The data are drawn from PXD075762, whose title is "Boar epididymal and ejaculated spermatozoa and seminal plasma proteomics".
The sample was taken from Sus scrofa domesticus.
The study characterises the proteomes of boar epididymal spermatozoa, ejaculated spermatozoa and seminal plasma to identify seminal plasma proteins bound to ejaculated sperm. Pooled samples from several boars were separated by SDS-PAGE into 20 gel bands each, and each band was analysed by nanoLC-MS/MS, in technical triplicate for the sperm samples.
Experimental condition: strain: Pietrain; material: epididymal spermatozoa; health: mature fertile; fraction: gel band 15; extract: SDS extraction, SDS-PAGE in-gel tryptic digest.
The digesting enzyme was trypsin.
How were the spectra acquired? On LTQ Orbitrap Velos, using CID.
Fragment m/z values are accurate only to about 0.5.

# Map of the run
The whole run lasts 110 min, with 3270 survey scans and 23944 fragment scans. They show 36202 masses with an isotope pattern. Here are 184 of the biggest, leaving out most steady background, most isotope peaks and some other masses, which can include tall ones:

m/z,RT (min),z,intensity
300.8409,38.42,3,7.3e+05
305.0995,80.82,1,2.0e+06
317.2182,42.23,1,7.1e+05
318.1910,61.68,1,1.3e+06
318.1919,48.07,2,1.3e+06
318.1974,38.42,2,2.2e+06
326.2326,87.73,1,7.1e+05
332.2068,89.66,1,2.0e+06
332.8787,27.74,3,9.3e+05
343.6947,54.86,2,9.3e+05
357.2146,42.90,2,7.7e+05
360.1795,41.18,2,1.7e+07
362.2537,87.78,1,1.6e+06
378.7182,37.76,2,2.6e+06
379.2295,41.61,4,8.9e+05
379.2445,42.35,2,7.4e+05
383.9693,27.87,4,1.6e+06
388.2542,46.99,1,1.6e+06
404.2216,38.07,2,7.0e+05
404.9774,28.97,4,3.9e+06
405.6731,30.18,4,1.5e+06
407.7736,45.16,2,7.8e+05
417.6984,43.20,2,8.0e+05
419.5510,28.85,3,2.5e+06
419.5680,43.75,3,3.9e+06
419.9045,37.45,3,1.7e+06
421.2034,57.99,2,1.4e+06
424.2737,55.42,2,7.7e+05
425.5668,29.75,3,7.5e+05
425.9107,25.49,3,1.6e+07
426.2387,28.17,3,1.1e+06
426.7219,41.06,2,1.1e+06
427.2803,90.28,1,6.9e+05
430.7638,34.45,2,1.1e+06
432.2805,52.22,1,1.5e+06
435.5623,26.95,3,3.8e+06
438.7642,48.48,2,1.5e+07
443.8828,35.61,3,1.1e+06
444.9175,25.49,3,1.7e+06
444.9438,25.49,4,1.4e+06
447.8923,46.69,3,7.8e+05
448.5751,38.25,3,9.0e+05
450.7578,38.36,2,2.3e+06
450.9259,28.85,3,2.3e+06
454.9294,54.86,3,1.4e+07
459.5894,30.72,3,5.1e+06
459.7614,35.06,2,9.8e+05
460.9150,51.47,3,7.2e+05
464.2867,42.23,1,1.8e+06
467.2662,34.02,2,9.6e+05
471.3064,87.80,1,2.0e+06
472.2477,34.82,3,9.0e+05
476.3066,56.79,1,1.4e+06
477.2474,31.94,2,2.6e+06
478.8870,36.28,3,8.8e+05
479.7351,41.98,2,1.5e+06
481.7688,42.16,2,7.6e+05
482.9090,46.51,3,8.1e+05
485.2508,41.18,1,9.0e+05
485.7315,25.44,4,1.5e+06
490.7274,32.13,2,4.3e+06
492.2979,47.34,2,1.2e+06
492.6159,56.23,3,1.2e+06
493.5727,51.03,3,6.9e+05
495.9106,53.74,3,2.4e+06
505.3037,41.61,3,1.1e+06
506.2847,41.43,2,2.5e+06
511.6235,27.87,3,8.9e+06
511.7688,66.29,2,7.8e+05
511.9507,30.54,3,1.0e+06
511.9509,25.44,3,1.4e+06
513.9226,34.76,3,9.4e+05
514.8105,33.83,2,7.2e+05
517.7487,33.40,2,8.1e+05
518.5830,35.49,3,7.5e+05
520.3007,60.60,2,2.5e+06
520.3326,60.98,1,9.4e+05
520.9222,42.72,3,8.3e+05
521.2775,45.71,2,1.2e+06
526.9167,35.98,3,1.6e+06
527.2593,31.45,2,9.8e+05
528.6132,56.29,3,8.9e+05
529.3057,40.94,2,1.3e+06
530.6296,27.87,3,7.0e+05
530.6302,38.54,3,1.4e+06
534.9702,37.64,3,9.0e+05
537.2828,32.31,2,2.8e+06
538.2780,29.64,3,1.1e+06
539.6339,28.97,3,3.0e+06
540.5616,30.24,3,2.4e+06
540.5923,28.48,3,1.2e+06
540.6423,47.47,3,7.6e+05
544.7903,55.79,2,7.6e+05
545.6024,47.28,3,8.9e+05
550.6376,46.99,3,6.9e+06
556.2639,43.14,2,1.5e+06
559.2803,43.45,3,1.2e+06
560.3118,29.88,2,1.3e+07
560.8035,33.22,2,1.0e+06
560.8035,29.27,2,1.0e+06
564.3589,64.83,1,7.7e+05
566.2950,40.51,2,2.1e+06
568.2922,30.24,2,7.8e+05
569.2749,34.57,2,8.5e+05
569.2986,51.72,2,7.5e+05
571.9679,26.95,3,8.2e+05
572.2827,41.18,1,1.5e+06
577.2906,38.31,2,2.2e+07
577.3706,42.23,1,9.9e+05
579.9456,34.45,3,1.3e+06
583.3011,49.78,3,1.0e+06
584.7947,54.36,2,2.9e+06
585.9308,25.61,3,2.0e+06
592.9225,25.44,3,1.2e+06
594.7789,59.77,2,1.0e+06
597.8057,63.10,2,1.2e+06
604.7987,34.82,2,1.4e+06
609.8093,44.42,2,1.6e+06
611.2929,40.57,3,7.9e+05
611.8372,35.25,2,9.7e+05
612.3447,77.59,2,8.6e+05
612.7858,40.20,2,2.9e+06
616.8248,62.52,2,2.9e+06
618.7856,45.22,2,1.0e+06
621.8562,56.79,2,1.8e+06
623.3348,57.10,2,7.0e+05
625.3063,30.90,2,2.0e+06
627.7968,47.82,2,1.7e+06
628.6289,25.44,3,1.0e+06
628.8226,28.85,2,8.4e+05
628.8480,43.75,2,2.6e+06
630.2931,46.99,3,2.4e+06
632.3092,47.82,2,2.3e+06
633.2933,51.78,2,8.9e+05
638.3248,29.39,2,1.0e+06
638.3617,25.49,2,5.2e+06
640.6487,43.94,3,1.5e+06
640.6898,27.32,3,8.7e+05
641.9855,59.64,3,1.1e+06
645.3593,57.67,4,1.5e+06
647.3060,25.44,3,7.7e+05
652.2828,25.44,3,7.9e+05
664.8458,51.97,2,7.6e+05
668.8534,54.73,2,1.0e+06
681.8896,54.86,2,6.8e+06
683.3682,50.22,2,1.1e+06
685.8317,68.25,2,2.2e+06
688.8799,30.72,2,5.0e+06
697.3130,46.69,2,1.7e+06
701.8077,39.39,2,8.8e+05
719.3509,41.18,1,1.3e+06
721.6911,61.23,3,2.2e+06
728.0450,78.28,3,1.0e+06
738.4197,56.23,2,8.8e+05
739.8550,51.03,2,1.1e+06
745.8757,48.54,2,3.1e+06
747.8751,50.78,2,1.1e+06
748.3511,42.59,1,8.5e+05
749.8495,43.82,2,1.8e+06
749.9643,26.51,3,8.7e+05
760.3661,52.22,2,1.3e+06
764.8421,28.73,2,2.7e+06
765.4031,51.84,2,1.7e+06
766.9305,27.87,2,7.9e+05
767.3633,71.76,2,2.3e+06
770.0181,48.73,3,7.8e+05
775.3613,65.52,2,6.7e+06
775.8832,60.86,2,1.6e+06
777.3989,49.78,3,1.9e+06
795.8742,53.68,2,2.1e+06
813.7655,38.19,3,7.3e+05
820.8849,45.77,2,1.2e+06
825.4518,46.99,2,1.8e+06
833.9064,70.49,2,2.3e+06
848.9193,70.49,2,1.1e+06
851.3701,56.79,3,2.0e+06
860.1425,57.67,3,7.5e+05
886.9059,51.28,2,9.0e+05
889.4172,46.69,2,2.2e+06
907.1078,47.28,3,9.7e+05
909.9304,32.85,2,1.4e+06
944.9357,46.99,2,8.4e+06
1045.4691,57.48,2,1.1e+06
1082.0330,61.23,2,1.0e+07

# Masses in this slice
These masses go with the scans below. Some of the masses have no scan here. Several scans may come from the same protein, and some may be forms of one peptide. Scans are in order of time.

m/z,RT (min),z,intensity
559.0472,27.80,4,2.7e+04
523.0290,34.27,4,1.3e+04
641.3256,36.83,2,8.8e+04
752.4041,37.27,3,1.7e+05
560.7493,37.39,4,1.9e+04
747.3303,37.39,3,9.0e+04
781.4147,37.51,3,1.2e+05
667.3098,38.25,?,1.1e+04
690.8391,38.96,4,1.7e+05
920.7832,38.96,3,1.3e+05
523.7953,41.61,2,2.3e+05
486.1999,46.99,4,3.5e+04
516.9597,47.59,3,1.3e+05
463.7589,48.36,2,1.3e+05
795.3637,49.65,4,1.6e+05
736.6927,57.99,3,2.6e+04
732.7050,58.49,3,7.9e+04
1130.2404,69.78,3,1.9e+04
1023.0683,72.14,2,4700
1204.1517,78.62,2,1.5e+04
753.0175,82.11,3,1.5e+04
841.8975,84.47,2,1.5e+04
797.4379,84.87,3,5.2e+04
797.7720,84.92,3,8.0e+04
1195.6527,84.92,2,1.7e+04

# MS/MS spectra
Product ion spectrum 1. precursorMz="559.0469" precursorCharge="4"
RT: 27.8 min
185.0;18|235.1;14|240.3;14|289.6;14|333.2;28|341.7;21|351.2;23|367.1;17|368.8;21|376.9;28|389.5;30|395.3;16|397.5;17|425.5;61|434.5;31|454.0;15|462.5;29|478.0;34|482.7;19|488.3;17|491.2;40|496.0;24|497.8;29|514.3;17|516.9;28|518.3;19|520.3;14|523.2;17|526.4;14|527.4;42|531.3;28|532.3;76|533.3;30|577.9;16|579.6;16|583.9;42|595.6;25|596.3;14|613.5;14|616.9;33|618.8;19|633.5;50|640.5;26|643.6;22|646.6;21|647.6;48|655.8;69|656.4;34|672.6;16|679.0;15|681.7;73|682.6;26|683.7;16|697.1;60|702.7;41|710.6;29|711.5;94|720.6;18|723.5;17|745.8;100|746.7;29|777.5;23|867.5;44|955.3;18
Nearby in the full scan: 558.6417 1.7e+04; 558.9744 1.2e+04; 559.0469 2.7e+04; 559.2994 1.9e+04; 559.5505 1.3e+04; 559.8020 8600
Ranking:
1) KESIHSIQGSIVSPHTAATNR | 99%
Source protein: Uncharacterized protein (A0A4X1TD71)
Peak labels: y5 532.3 | y6 633.5 | y8 867.5 | y8^2 434.5 | y9^2 478.0 | y10^2 527.4 | y11^2 583.9 | y13^2 655.8 | y20^3 702.7 | b6^2 341.7 | b8^2 462.5 | b9^2 491.2 | b12^2 640.5 | y5-18 514.3 | b2-18 240.3 | b7-18 777.5 | y15^3 or y10-18^2 518.3 | y5 isotope 533.3

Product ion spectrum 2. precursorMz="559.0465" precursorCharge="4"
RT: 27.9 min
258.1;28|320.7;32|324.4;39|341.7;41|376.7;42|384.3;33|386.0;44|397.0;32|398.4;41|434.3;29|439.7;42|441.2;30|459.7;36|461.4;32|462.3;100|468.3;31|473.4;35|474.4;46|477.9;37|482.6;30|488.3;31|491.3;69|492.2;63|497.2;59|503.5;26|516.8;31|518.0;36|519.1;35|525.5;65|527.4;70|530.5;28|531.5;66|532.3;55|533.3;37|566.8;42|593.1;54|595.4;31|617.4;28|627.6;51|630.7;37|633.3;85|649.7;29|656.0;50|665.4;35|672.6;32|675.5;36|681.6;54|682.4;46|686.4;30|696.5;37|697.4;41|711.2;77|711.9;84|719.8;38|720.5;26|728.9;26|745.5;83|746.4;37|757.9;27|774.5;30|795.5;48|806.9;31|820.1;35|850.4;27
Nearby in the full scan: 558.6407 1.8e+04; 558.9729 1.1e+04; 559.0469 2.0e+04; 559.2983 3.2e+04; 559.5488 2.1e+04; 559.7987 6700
The same precursor as scan 1 and at about the same time. Shared peaks include scan 1's y5, y6, y8^2, y10^2 and y13^2.
Ranking:
1) KESIHSIQGSIVSPHTAATNR | 99%
Source protein: Uncharacterized protein (A0A4X1TD71)
Peak labels: y4 461.4 | y5 532.3 | y6 633.3 | y8^2 434.3 | y10^2 527.4 | y12^2 627.6 | y13^2 656.0 | y14^2 719.8 | y16^2 820.1 | b2 258.1 | b5 595.4 | b7 795.5 | y8-17 850.4

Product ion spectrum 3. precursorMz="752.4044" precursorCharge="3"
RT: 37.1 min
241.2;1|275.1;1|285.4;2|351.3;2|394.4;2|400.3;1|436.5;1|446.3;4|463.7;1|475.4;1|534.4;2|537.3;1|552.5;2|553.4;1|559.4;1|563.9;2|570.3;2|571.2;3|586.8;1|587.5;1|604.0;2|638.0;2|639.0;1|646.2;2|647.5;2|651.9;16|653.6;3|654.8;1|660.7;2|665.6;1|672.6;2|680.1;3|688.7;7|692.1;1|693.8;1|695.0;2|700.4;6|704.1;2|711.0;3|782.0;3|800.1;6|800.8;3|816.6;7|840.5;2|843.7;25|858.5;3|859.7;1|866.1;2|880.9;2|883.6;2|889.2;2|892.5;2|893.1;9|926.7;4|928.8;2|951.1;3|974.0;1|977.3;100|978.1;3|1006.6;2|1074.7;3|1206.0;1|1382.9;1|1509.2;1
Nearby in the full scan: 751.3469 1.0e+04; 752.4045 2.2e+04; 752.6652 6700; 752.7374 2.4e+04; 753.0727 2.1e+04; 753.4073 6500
Ranking:
1) SSQPAVSQAGAVVSKPTTLPSSR | 99%
Source protein: NADH dehydrogenase [ubiquinone] iron-sulfur protein 7, mitochondrial (A0A480XA41)
Peak labels: y4 446.3 | y8 858.5 | y14^2 700.4 | y16^2 800.1 | y17^2 843.7 | y18^2 893.1 | y19^2 928.8 | y20^2 977.3 | y20^3 651.9 | y8 isotope 859.7

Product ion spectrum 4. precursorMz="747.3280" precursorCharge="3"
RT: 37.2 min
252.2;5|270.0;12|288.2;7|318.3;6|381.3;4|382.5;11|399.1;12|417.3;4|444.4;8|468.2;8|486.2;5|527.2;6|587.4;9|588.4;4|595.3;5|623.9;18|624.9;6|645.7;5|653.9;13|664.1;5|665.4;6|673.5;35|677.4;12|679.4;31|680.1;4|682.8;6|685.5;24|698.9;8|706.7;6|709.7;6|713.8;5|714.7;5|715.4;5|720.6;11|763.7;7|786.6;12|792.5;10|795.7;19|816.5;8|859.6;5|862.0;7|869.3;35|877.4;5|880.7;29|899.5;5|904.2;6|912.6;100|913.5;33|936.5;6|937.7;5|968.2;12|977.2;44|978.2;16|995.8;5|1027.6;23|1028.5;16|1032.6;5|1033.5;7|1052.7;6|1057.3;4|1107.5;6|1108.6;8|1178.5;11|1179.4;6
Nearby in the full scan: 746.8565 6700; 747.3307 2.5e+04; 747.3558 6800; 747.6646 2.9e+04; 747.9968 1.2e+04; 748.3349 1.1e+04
Ranking:
1) DATESFEDVGHSSDAREM[Oxidation]LK | 99%
Source protein: Cytochrome b5 (A0A4X1SFP3)
Peak labels: y6^2 382.5 | y9 1052.7 | y11^2 623.9 | y12^2 673.5 | y14^2 795.7 | y15^2 869.3 | y16^2 912.6 | y17^2 977.2 | y18^2 1027.6 | y18^3 685.5 | b3 288.2 | b4 417.3 | b19^3 698.9 | y14-18^2 786.6 | y17-18^2 968.2 | y18-18^3 679.4 | b3-18 270.0 | b4-18 399.1 | b5-18 486.2 | b8-18 877.4 | b10-18 1033.5

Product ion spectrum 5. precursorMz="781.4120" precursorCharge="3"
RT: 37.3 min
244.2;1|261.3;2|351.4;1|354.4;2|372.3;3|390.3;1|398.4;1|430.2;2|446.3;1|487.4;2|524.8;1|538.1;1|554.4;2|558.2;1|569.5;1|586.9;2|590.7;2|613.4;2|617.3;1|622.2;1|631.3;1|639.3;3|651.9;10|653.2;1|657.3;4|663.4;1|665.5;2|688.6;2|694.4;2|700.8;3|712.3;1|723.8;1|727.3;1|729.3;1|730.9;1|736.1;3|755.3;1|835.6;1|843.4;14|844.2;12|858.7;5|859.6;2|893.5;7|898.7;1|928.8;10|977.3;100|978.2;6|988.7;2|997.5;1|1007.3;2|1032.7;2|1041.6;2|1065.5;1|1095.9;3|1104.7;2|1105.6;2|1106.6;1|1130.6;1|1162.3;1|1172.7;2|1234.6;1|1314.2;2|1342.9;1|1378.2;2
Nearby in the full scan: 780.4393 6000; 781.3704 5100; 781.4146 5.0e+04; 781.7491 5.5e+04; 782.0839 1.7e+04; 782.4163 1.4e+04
Relative to scan 3, the neutral mass is about 87.02 Da heavier. The peaks in common include scan 3's y8, y14^2, y17^2, y18^2, y19^2, y20^2 and y20^3.
Ranking:
1) SSSQPAVSQAGAVVSKPTTLPSSR | 90%
Source protein: a variant or close relative of NADH dehydrogenase [ubiquinone] iron-sulfur protein 7, mitochondrial (A0A480XA41)
Peak labels: y8 858.7 | y11 1172.7 | y11^2 586.9 | y14^2 700.8 | y15^2 736.1 | y17^2 843.4 | y18^2 893.5 | y19^2 928.8 | y20^2 977.3 | y20^3 651.9 | y21^3 694.4 | b7 657.3 | b7-18 639.3 | y8 isotope 859.6

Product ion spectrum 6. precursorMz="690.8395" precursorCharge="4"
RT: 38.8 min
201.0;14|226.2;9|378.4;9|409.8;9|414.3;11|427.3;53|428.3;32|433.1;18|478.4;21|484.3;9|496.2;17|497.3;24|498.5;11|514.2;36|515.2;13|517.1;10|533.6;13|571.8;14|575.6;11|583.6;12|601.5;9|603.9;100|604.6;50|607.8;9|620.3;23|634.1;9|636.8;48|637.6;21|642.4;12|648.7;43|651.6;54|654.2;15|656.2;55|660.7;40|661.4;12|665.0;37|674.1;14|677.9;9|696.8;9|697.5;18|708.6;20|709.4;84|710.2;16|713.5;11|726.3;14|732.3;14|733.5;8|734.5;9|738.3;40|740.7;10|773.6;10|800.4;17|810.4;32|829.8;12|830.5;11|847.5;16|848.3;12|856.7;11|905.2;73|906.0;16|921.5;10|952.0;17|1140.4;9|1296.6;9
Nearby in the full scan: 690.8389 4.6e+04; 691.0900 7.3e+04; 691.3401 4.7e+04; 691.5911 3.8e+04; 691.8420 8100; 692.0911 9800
Ranking:
1) SFSC[Carbamidomethyl]LNRSLSSGESLPGSPTHSLSPR | 90%
Source protein: non-specific serine/threonine protein kinase (A0A8D1HFK0)
Peak labels: y18^2 905.2 | y18^3 603.9 | y22^2 1140.4 | b6 709.4 | b7^2 433.1 | b9^2 533.6 | b11^2 620.3 | b12 1296.6 | b12^2 648.7 | b13^2 713.5 | b24^3 830.5 | b7-18 847.5 | b6 isotope 710.2

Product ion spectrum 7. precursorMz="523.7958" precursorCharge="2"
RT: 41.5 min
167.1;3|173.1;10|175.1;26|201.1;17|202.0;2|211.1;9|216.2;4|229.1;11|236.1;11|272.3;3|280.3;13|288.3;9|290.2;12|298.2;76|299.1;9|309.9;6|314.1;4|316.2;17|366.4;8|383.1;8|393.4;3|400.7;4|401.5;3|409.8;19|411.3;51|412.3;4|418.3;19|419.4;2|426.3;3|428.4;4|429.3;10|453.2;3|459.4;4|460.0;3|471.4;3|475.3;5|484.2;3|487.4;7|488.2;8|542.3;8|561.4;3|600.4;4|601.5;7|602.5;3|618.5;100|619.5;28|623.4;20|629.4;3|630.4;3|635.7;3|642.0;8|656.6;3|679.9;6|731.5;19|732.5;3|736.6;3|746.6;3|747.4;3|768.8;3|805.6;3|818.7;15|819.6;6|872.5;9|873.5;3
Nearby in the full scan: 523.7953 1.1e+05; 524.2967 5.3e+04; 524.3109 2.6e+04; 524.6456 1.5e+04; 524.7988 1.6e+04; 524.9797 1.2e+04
Ranking:
1) LTTLLSQDR | 99%
Source protein: SAM domain-containing protein (A0A8D1SSX0)
Peak labels: y1 175.1 | y2 290.2 | y3 418.3 | y5 618.5 | y6 731.5 | y6^2 366.4 | b3 316.2 | b4 429.3 | b6 629.4 | b8 872.5 | y4-17 488.2 | y5-18 600.4 | b3-18 298.2 | b4-18 411.3 | a3 288.3 | b4-18 isotope 412.3 | y3 isotope 419.4 | y5 isotope 619.5 | y6 isotope 732.5 | b8 isotope 873.5

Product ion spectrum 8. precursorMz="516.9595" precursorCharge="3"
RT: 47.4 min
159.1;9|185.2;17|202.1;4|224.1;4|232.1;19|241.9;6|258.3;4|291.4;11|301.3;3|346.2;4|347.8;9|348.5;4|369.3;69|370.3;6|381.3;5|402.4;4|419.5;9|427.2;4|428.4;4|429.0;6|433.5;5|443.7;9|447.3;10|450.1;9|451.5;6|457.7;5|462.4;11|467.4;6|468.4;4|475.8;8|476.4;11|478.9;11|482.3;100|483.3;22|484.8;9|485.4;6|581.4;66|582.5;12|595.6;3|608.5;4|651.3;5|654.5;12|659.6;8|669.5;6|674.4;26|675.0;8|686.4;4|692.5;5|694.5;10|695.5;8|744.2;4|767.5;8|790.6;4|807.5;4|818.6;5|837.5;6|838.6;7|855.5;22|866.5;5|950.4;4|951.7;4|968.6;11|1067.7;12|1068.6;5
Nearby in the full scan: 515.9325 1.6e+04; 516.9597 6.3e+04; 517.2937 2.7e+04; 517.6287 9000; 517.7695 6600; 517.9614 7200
Ranking:
1) NSPKELWLVIHGR | 99%
Source protein: Cytochrome b5 (A0A4X1SFP3)
Peak labels: y2 232.1 | y3 369.3 | y4 482.3 | y4^2 241.9 | y5 581.4 | y5^2 291.4 | y6 694.5 | y6^2 347.8 | y11^2 674.4 | y11^3 450.1 | b2 202.1 | b4 427.2 | b6 669.5 | b7 855.5 | b7^2 428.4 | b8 968.6 | b8^2 484.8 | b9 1067.7 | b11^2 659.6 | b7-18 837.5 | b7-18^2 419.5 | b8-18^2 475.8 | y3^2 or b2-17 185.2 | imm W 159.1 | y3 isotope 370.3 | y4 isotope 483.3 | y5 isotope 582.5 | b9 isotope 1068.6

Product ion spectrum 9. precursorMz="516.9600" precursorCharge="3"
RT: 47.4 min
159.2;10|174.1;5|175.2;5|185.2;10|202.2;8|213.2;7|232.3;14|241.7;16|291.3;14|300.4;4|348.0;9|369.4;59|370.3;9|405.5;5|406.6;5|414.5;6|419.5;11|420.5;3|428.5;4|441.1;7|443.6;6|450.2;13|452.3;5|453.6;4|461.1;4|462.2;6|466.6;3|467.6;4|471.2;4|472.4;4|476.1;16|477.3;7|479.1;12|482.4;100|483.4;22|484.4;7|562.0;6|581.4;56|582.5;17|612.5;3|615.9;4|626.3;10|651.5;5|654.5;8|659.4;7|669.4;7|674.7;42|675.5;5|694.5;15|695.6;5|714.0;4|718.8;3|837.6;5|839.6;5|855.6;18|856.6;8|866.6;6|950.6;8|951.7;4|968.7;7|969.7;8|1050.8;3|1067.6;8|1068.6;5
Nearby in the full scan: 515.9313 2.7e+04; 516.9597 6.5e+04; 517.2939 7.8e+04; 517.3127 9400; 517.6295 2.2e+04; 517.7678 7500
Same precursor as scan 8 and at about the same time. Shared peaks include scan 8's y4, y4^2, y5, y5^2, y6, y6^2, y11^2 and y11^3.
Ranking:
1) NSPKELWLVIHGR | 99%
Source protein: Cytochrome b5 (A0A4X1SFP3)
Peak labels: y2 232.3 | y3 369.4 | y4 482.4 | y4^2 241.7 | y5 581.4 | y5^2 291.3 | y6 694.5 | y6^2 348.0 | y7^2 441.1 | y9^2 562.0 | y10^2 626.3 | y11^2 674.7 | y11^3 450.2 | y12^3 479.1 | b2 202.2 | b6 669.4 | b7 855.6 | b7^2 428.5 | b8 968.7 | b9 1067.6 | b11^2 659.4 | b6-18 651.5 | b7-18^2 419.5 | b8-18 950.6 | b8-18^2 476.1 | y3^2 or b2-17 185.2 | imm W 159.2 | y3 isotope 370.3 | y4 isotope 483.4 | y5 isotope 582.5 | y6 isotope 695.6 | b7 isotope 856.6 | b8-18 isotope 951.7 | b9 isotope 1068.6

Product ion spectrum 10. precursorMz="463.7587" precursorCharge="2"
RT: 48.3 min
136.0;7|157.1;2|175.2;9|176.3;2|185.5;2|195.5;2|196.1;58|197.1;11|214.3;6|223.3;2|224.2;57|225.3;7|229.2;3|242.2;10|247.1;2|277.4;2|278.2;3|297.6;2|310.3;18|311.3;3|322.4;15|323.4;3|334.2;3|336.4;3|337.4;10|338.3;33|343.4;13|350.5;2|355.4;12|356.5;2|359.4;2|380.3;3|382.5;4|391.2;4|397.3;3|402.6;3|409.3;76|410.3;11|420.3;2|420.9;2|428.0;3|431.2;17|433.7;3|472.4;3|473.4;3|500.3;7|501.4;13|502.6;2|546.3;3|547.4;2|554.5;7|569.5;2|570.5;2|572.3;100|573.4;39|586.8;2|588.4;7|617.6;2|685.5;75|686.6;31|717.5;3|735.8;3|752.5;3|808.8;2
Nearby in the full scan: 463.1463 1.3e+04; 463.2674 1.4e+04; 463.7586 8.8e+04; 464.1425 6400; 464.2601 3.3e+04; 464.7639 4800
Ranking:
1) QLIYSFR | 99%
Source protein: Ig-like domain-containing protein (A0A8D1VZ24)
Peak labels: y1 175.2 | y2 322.4 | y3 409.3 | y4 572.3 | y5 685.5 | y5^2 343.4 | b2 242.2 | b3 355.4 | b6 752.5 | y4-18 554.5 | b2-18 224.2 | b3-18 337.4 | b3-17 338.3 | b4-18 500.3 | b4-17 501.4 | b5-17 588.4 | a2 214.3 | b3 isotope 356.5 | y3 isotope 410.3 | b4-17 isotope 502.6 | y4 isotope 573.4 | y5 isotope 686.6

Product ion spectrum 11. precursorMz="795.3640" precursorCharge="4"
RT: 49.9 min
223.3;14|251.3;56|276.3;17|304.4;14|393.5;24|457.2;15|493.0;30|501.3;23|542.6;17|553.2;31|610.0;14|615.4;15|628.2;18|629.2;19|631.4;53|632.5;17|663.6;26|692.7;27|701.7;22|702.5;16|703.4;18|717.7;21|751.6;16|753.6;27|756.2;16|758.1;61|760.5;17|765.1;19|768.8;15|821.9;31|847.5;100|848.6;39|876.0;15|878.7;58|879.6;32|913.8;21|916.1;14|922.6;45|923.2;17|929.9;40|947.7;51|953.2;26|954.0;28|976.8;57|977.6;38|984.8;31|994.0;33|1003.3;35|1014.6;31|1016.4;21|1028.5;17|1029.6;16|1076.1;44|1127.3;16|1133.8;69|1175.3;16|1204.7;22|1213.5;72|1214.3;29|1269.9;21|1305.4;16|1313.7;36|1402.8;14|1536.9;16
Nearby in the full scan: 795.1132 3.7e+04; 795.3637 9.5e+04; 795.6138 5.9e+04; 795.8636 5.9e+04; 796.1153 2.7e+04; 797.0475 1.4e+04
Ranking:
1) HLAAC[Carbamidomethyl]SLC[Carbamidomethyl]DFC[Carbamidomethyl]SLKLEQ[Deamidated]C[Carbamidomethyl]HSETNLQR | 55%
2) HLAAC[Carbamidomethyl]SLC[Carbamidomethyl]DFC[Carbamidomethyl]SLKLEQC[Carbamidomethyl]HSETNLQR via the M+1 peak | 10%
3) HLAAC[Carbamidomethyl]SLC[Carbamidomethyl]DFC[Carbamidomethyl]SLKLEQC[Carbamidomethyl]HSETN[Deamidated]LQR | 5%
4) HLAAC[Carbamidomethyl]SLC[Carbamidomethyl]DFC[Carbamidomethyl]SLKLEQC[Carbamidomethyl]HSETNLQ[Deamidated]R | 5%
Source protein: Acrosin-binding protein (ACRBP, Q29016), if the peptide is right
Peak labels, taking the likeliest candidate: y5 631.4 | y6 760.5 | y7 847.5 | y8^2 493.0 | y11 1402.8 | y15^2 922.6 | y15^3 615.4 | y17^2 1076.1 | y18^2 1133.8 | y18^3 756.2 | y19^2 1213.5 | y21^2 1313.7 | y22^3 929.9 | y24^3 976.8 | y25^3 1014.6 | b2 251.3 | b5 553.2 | b7 753.6 | b8^2 457.2 | b9 1028.5 | b13^2 768.8 | y19-18^2 1204.7 | b3-18 304.4 | a2 223.3 | y5 isotope 632.5 | y7 isotope 848.6

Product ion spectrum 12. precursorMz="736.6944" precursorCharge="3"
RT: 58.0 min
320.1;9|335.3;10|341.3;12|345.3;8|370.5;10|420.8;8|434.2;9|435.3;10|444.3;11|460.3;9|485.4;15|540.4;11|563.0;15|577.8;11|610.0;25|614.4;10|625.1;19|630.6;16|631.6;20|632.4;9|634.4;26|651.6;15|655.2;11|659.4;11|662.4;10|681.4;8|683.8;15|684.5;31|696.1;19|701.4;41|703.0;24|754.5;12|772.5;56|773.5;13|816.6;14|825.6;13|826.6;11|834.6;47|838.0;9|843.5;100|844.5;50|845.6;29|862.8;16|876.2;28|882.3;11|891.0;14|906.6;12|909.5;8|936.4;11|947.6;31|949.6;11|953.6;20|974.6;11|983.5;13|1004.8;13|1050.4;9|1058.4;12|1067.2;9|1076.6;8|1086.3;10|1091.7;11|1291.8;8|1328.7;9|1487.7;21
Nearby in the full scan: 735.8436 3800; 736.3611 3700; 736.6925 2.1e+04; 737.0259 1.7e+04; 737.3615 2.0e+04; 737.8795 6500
Ranking:
1) AGYTDKVVIGM[Oxidation]DVAASEFYR | 90%
Source protein: phosphopyruvate hydratase (ENO1, A0A0B8RSY9)
Peak labels: y3 485.4 | y4 614.4 | y5 701.4 | y6 772.5 | y7 843.5 | y11^2 631.6 | b8 834.6 | b9 947.6 | b10 1004.8 | b17^2 862.8 | b18^2 936.4 | y5-17 684.5 | b8-18 816.6 | b12-18^2 625.1 | b15^2 or y6-18 754.5 | y6 isotope 773.5 | y7 isotope 844.5

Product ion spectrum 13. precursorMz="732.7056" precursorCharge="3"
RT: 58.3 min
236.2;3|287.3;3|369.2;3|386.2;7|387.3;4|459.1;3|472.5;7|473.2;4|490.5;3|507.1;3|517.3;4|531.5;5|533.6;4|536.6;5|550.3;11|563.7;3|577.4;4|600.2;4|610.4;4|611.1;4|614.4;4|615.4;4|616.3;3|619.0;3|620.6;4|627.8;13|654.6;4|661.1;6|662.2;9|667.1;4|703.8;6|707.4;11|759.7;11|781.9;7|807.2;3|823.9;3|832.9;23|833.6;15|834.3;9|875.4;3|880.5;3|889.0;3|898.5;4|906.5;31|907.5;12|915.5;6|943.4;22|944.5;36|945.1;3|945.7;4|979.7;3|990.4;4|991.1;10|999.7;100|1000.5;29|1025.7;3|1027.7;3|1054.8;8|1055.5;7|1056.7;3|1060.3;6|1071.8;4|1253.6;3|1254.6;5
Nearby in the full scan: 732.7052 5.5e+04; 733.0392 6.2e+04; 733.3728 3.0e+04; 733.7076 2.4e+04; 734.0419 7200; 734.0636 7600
Ranking:
1) AQWFTIQHIQPSPLQC[Carbamidomethyl]NK | 99%
Source protein: Ribonuclease K3 (RNASE6, P81649)
Peak labels: y5 662.2 | y8 943.4 | y13^2 781.9 | y14^2 832.9 | y15^2 906.5 | b3 386.2 | b7 875.4 | b10 1253.6 | b10^2 627.8 | b17^2 1025.7 | b3-17 369.2

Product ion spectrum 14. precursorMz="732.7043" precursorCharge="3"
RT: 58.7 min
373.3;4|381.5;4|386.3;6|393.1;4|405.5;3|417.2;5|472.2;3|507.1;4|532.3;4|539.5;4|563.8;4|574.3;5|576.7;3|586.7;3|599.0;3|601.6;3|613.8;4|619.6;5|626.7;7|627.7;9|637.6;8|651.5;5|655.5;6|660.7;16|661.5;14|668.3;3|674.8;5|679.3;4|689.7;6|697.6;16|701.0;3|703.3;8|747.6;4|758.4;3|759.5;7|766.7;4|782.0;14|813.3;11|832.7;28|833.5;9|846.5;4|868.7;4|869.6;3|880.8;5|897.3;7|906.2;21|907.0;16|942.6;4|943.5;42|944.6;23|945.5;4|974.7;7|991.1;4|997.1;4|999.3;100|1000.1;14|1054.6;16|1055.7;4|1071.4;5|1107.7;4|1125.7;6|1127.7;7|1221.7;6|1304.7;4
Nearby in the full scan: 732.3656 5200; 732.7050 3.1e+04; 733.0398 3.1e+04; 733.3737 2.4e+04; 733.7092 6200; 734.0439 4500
Same precursor as scan 13 and at about the same time. The peaks in common include that scan's b3, b10^2, y8, y13^2, y14^2 and y15^2.
Ranking:
1) AQWFTIQHIQPSPLQC[Carbamidomethyl]NK | 99%
Source protein: Ribonuclease K3 (RNASE6, P81649)
Peak labels: y6 759.5 | y7 846.5 | y8 943.5 | y13^2 782.0 | y14^2 832.7 | y15^2 906.2 | y16^2 999.3 | b3 386.3 | b6 747.6 | b9 1125.7 | b10^2 627.7 | y4-17 532.3 | y17-18^3 703.3 | b9-18 1107.7 | y8 isotope 944.6

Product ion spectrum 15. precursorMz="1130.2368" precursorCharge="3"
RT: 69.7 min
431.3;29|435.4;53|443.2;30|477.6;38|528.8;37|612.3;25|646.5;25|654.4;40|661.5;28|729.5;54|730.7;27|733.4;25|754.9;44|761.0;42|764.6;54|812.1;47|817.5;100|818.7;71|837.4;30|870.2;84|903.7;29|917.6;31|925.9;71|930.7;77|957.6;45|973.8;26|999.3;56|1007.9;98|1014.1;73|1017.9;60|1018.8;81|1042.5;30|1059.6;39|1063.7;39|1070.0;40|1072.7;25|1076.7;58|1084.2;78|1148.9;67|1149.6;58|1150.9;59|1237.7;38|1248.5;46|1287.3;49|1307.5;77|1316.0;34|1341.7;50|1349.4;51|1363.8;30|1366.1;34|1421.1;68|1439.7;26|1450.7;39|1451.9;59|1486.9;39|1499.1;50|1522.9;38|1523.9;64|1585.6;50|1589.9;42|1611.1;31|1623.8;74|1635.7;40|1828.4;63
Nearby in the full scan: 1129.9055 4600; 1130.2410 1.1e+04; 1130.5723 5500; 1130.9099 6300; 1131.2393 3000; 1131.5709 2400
Ranking:
1) QQC[Carbamidomethyl]DNSHKTPFISPLLASQSMSIGTQIGTLK via the M+1 peak | 40%
2) QQC[Carbamidomethyl]DN[Deamidated]SHKTPFISPLLASQSMSIGTQIGTLK | 20%
3) QQ[Deamidated]C[Carbamidomethyl]DNSHKTPFISPLLASQSMSIGTQIGTLK | 5%
4) Q[Deamidated]QC[Carbamidomethyl]DNSHKTPFISPLLASQSMSIGTQIGTLK | 5%
Source protein: Acrosin-binding protein (ACRBP, Q29016), if the peptide is right
Peak labels, taking the likeliest candidate: y8 817.5 | y9 930.7 | y10 1017.9 | y11 1148.9 | y13 1363.8 | y14 1450.7 | b5 646.5 | b6 733.4 | b12-17 1439.7

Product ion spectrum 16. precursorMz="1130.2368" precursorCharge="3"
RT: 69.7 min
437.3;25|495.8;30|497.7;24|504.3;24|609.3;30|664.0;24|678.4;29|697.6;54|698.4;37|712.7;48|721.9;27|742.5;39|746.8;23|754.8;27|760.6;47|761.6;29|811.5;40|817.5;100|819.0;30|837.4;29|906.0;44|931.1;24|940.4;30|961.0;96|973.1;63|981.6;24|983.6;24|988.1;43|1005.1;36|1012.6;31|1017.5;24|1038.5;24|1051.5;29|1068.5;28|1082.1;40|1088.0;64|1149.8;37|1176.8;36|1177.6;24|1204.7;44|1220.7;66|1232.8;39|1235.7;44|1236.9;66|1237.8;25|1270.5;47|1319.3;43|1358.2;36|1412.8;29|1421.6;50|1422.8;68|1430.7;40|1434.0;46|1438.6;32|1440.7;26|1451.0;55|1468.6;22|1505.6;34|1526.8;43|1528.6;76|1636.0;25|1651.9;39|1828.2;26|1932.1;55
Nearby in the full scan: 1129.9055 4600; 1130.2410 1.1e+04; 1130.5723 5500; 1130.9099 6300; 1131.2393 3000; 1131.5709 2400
Ranking:
1) QQC[Carbamidomethyl]DNSHKTPFISPLLASQSMSIGTQIGTLK via the M+1 peak | 40%
2) QQC[Carbamidomethyl]DN[Deamidated]SHKTPFISPLLASQSMSIGTQIGTLK | 15%
3) QQC[Carbamidomethyl]DNSHKTPFISPLLASQ[Deamidated]SMSIGTQIGTLK | 10%
4) QQ[Deamidated]C[Carbamidomethyl]DNSHKTPFISPLLASQSMSIGTQIGTLK | 10%
Source protein: Acrosin-binding protein (ACRBP, Q29016), if the peptide is right
Peak labels, taking the likeliest candidate: y7 760.6 | y8 817.5 | y10 1017.5 | y12 1235.7 | y14 1451.0 | y19 1932.1 | b22-18^2 1220.7 | b19-17^2 or b19-18^2 1068.5

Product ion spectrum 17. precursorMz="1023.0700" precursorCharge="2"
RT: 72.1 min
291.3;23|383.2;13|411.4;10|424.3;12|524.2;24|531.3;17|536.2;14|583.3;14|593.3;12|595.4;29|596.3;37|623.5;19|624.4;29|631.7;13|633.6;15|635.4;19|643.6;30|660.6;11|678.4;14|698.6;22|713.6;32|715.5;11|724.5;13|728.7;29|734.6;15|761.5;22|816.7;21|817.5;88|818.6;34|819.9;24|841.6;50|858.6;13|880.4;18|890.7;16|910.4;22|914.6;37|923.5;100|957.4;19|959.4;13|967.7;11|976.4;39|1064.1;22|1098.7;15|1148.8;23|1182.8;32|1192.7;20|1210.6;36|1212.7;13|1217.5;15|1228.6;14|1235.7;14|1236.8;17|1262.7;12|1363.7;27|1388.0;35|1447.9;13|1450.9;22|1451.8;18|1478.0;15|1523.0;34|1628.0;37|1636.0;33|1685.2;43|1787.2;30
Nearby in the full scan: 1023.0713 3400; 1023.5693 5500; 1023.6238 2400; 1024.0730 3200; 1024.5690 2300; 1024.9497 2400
Ranking:
1) ISPLLASQSMSIGTQIGTLK | 99%
Source protein: Acrosin-binding protein (ACRBP, Q29016)
Peak labels: y5 531.3 | y8 817.5 | y11 1148.8 | y12 1235.7 | y13 1363.7 | y14 1450.9 | y15^2 761.5 | y18^2 923.5 | b4 411.4 | b5 524.2 | b6 595.4 | b12 1228.6 | b16 1628.0 | b17 1685.2 | b9-17 880.4 | b11-17 1098.7 | b12-18 1210.6 | a4 383.2 | y8 isotope 818.6 | y14 isotope 1451.8

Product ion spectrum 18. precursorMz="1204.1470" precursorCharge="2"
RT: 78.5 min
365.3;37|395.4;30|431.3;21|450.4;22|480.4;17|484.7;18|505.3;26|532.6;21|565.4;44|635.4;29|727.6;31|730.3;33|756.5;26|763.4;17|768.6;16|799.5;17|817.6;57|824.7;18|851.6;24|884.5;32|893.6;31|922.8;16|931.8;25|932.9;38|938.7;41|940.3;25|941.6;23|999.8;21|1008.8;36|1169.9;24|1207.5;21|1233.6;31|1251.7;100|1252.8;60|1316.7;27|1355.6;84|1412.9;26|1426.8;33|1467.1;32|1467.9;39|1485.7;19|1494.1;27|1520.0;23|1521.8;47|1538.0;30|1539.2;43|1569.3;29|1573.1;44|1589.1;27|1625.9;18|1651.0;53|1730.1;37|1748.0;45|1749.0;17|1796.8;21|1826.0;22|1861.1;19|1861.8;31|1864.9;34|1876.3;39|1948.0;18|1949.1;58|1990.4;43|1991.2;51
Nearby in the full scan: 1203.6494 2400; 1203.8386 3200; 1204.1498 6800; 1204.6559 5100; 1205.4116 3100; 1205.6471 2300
Ranking:
1) TPFISPLLASQ[Deamidated]SM[Oxidation]SIGTQIGTLK | 80%
2) TPFISPLLASQSM[Oxidation]SIGTQIGTLK via the M+1 peak | 10%
Source protein: Acrosin-binding protein (ACRBP, Q29016)
Peak labels, taking the likeliest candidate: y8 817.6 | y12 1251.7 | y14 1467.9 | y15 1539.2 | y18 1861.8 | y18^2 931.8 | y19 1949.1 | b7 756.5 | b19 1990.4 | y8-18 799.5 | b8-18 851.6 | a4 431.3 | b9-18 or y18-18^2 922.8 | a10 or y10-18 999.8 | y12 isotope 1252.8

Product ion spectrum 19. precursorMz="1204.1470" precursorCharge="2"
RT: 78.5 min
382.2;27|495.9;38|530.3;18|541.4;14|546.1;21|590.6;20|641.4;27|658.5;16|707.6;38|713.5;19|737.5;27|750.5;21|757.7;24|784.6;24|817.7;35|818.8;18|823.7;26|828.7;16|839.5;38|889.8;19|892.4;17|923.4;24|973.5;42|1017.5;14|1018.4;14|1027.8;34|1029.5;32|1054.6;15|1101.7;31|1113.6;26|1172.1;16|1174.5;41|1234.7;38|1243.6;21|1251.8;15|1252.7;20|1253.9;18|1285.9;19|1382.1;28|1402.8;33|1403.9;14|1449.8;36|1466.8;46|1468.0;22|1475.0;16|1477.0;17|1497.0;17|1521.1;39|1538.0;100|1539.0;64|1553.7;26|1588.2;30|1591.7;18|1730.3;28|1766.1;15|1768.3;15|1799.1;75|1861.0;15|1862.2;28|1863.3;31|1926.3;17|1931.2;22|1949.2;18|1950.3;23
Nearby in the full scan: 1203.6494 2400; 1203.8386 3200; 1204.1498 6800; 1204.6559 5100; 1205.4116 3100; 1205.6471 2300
Ranking:
1) TPFISPLLASQSM[Oxidation]SIGTQIGTLK via the M+1 peak | 40%
Source protein: Acrosin-binding protein (ACRBP, Q29016), if the peptide is right
Peak labels: y8 817.7 | y10 1017.5 | y12 1251.8 | y14 1466.8 | y15 1538.0 | y18 1861.0 | b10 1027.8 | b14 1477.0 | y19-17 1931.2 | y8 isotope 818.8 | y15 isotope 1539.0

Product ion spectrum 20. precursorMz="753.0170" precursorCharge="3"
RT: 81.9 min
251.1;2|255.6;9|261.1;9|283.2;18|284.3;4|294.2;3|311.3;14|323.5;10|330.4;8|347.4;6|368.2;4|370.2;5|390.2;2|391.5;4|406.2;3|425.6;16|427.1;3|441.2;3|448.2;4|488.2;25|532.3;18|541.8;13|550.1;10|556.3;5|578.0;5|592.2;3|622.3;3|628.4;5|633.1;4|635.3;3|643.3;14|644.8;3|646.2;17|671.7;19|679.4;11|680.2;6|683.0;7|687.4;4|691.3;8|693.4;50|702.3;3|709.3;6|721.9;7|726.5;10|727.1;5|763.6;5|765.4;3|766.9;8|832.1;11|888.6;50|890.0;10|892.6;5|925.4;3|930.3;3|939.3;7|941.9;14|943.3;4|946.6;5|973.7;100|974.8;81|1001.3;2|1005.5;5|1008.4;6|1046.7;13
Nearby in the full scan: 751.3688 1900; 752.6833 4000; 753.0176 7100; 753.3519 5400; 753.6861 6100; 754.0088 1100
Ranking:
1) FYGLDLYGGLRM[Oxidation]DFWC[Carbamidomethyl]AR via the M+1 peak | 98%
Source protein: Acrosin-binding protein (ACRBP, Q29016)
Peak labels: y3 406.2 | y4 592.2 | y7 1001.3 | y14^2 888.6 | y16^2 973.7 | b2 311.3 | b3 368.2 | b6 709.3 | b10^2 550.1 | b11^2 628.4 | a2 283.2

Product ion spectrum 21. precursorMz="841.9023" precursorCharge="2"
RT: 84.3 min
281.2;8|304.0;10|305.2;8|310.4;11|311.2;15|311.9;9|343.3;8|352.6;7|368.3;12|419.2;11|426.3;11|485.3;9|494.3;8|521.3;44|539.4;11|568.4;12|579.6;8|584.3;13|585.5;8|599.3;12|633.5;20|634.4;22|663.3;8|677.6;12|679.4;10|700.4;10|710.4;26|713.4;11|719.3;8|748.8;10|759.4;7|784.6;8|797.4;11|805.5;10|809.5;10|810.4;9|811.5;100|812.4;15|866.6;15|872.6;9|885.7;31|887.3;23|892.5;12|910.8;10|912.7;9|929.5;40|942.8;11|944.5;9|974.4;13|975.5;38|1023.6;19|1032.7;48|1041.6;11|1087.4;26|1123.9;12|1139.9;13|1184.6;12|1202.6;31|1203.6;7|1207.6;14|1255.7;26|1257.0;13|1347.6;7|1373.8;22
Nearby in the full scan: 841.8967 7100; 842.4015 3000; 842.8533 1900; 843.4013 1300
Ranking:
1) FYGLDLYGGLRM[Oxidation]DF | 99%
Source protein: Acrosin-binding protein (ACRBP, Q29016)
Peak labels: y2 281.2 | y4 584.3 | y7 811.5 | y8 974.4 | y10 1202.6 | b2 311.2 | b3 368.3 | b7 872.6 | b8 929.5 | b11 1255.7 | y5-18 679.4 | a5 568.4 | y7 isotope 812.4 | y10 isotope 1203.6

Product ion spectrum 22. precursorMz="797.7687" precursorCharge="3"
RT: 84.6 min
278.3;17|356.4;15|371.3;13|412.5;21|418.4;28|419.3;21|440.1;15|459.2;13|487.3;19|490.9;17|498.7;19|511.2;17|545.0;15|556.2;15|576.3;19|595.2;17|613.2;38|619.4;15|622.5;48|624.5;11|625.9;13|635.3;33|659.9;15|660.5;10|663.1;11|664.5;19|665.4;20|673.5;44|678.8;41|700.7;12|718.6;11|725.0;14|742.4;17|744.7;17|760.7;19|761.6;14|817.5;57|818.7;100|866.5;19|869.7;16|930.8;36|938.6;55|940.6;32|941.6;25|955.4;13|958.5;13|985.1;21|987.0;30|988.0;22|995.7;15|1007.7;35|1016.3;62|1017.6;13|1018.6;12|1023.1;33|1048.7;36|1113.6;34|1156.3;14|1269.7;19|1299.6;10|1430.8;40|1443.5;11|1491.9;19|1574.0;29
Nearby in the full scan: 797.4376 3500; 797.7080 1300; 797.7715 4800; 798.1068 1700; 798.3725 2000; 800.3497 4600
Ranking:
1) TPFISPLLASQSMSIGTQIGTLK via the M+1 peak | 70%
2) TPFISPLLASQ[Deamidated]SMSIGTQIGTLK | 20%
Source protein: Acrosin-binding protein (ACRBP, Q29016)
Peak labels, taking the likeliest candidate: y4 418.4 | y7 760.7 | y8 817.5 | y10 1017.6 | y20^2 1023.1 | b8 869.7 | b9 940.6 | b15 1574.0 | b17^2 866.5 | b19^2 987.0 | y13-18^2 673.5 | b12-18^2 613.2 | b13-18^2 678.8 | b22-18^2 1113.6 | b18^2 or y9 930.8

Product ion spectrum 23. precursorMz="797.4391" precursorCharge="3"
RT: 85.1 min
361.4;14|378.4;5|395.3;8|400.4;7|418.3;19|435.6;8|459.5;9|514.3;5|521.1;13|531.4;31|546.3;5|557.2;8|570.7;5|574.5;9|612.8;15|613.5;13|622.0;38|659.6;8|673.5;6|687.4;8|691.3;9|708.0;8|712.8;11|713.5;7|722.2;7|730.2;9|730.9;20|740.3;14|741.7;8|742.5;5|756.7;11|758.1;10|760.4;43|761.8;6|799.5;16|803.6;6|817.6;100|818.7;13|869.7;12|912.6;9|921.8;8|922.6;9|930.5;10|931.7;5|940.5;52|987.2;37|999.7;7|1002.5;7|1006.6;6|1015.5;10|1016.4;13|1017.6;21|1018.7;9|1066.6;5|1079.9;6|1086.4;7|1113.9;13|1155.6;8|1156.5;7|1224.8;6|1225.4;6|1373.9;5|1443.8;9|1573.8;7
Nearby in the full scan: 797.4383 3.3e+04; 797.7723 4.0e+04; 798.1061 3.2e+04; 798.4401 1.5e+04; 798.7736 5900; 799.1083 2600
Compared with scan 17, this peptide measures about 345.17 Da heavier. The peaks in common include scan 17's y5, y8 and y15^2. Moved by the same mass: that scan's b4 to 756.7 (b7 here), b5 to 869.7 (b8 here), b6 to 940.5 (b9 here), b12 to 1573.8 (b15 here).
Ranking:
1) TPFISPLLASQSMSIGTQIGTLK | 99%
Source protein: Acrosin-binding protein (ACRBP, Q29016)
Peak labels: y3 361.4 | y4 418.3 | y5 531.4 | y6 659.6 | y7 760.4 | y8 817.6 | y10 1017.6 | y15^2 761.8 | b4 459.5 | b5 546.3 | b7 756.7 | b8 869.7 | b9 940.5 | b11 1155.6 | b12^2 622.0 | b13 1373.9 | b13^2 687.4 | b14^2 730.9 | b15 1573.8 | b19^2 987.2 | b20^2 1015.5 | y8-18 799.5 | y13-18^2 673.5 | b9-18 922.6 | b12-18 1224.8 | b12-18^2 612.8 | b20-18^2 1006.6 | b22-18^2 1113.9 | y9-18 or a9 912.6 | y9 or b18^2 930.5 | y8 isotope 818.7 | y10 isotope 1018.7 | b11 isotope 1156.5

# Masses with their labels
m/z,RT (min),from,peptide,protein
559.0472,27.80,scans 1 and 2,KESIHSIQGSIVSPHTAATNR,Uncharacterized protein (A0A4X1TD71)
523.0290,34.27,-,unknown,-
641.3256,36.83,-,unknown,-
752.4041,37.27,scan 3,SSQPAVSQAGAVVSKPTTLPSSR,"NADH dehydrogenase [ubiquinone] iron-sulfur protein 7, mitochondrial (A0A480XA41)"
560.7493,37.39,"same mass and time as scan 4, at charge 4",DATESFEDVGHSSDAREM[Oxidation]LK,Cytochrome b5 (A0A4X1SFP3)
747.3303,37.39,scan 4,DATESFEDVGHSSDAREM[Oxidation]LK,Cytochrome b5 (A0A4X1SFP3)
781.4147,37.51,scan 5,SSSQPAVSQAGAVVSKPTTLPSSR,"a variant or close relative of NADH dehydrogenase [ubiquinone] iron-sulfur protein 7, mitochondrial (A0A480XA41)"
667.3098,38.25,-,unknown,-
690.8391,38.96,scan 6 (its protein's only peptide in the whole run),SFSC[Carbamidomethyl]LNRSLSSGESLPGSPTHSLSPR,non-specific serine/threonine protein kinase (A0A8D1HFK0) (rests on one peptide)
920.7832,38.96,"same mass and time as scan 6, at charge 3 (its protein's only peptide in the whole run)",SFSC[Carbamidomethyl]LNRSLSSGESLPGSPTHSLSPR,non-specific serine/threonine protein kinase (A0A8D1HFK0) (rests on one peptide)
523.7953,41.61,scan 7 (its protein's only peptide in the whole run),LTTLLSQDR,SAM domain-containing protein (A0A8D1SSX0) (rests on one peptide)
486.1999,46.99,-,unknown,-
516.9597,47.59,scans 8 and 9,NSPKELWLVIHGR,Cytochrome b5 (A0A4X1SFP3)
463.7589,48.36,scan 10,QLIYSFR,Ig-like domain-containing protein (A0A8D1VZ24)
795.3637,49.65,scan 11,HLAAC[Carbamidomethyl]SLC[Carbamidomethyl]DFC[Carbamidomethyl]SLKLEQ[Deamidated]C[Carbamidomethyl]HSETNLQR (uncertain),"ACRBP, if the peptide is right"
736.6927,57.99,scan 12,AGYTDKVVIGM[Oxidation]DVAASEFYR,ENO1
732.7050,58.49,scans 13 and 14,AQWFTIQHIQPSPLQC[Carbamidomethyl]NK,RNASE6
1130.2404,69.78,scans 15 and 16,QQC[Carbamidomethyl]DNSHKTPFISPLLASQSMSIGTQIGTLK via the M+1 peak (only a guess),"ACRBP, if the peptide is right"
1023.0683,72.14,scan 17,ISPLLASQSMSIGTQIGTLK,ACRBP
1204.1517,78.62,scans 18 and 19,TPFISPLLASQ[Deamidated]SM[Oxidation]SIGTQIGTLK (uncertain),ACRBP
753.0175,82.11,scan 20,FYGLDLYGGLRM[Oxidation]DFWC[Carbamidomethyl]AR via the M+1 peak,ACRBP
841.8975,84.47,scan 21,FYGLDLYGGLRM[Oxidation]DF,ACRBP
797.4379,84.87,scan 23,TPFISPLLASQSMSIGTQIGTLK,ACRBP
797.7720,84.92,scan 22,TPFISPLLASQSMSIGTQIGTLK via the M+1 peak (uncertain),ACRBP
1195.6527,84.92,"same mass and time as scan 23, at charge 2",TPFISPLLASQSMSIGTQIGTLK,ACRBP

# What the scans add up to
- Scans 3 and 5: 2 peptides of NADH dehydrogenase [ubiquinone] iron-sulfur protein 7, mitochondrial (A0A480XA41) or of its close relatives.
- Scans 4, 8 and 9: 2 peptides of Cytochrome b5 (A0A4X1SFP3). These scans cover residues 34-46 and 71-90 of its 148 residues.
- Scans 17, 18, 20, 21, 22 and 23: 4 peptides of Acrosin-binding protein (ACRBP, Q29016). These scans cover residues 398-420 and 424-441 of its 539 residues. Scans 11, 15, 16 and 19 may belong here too.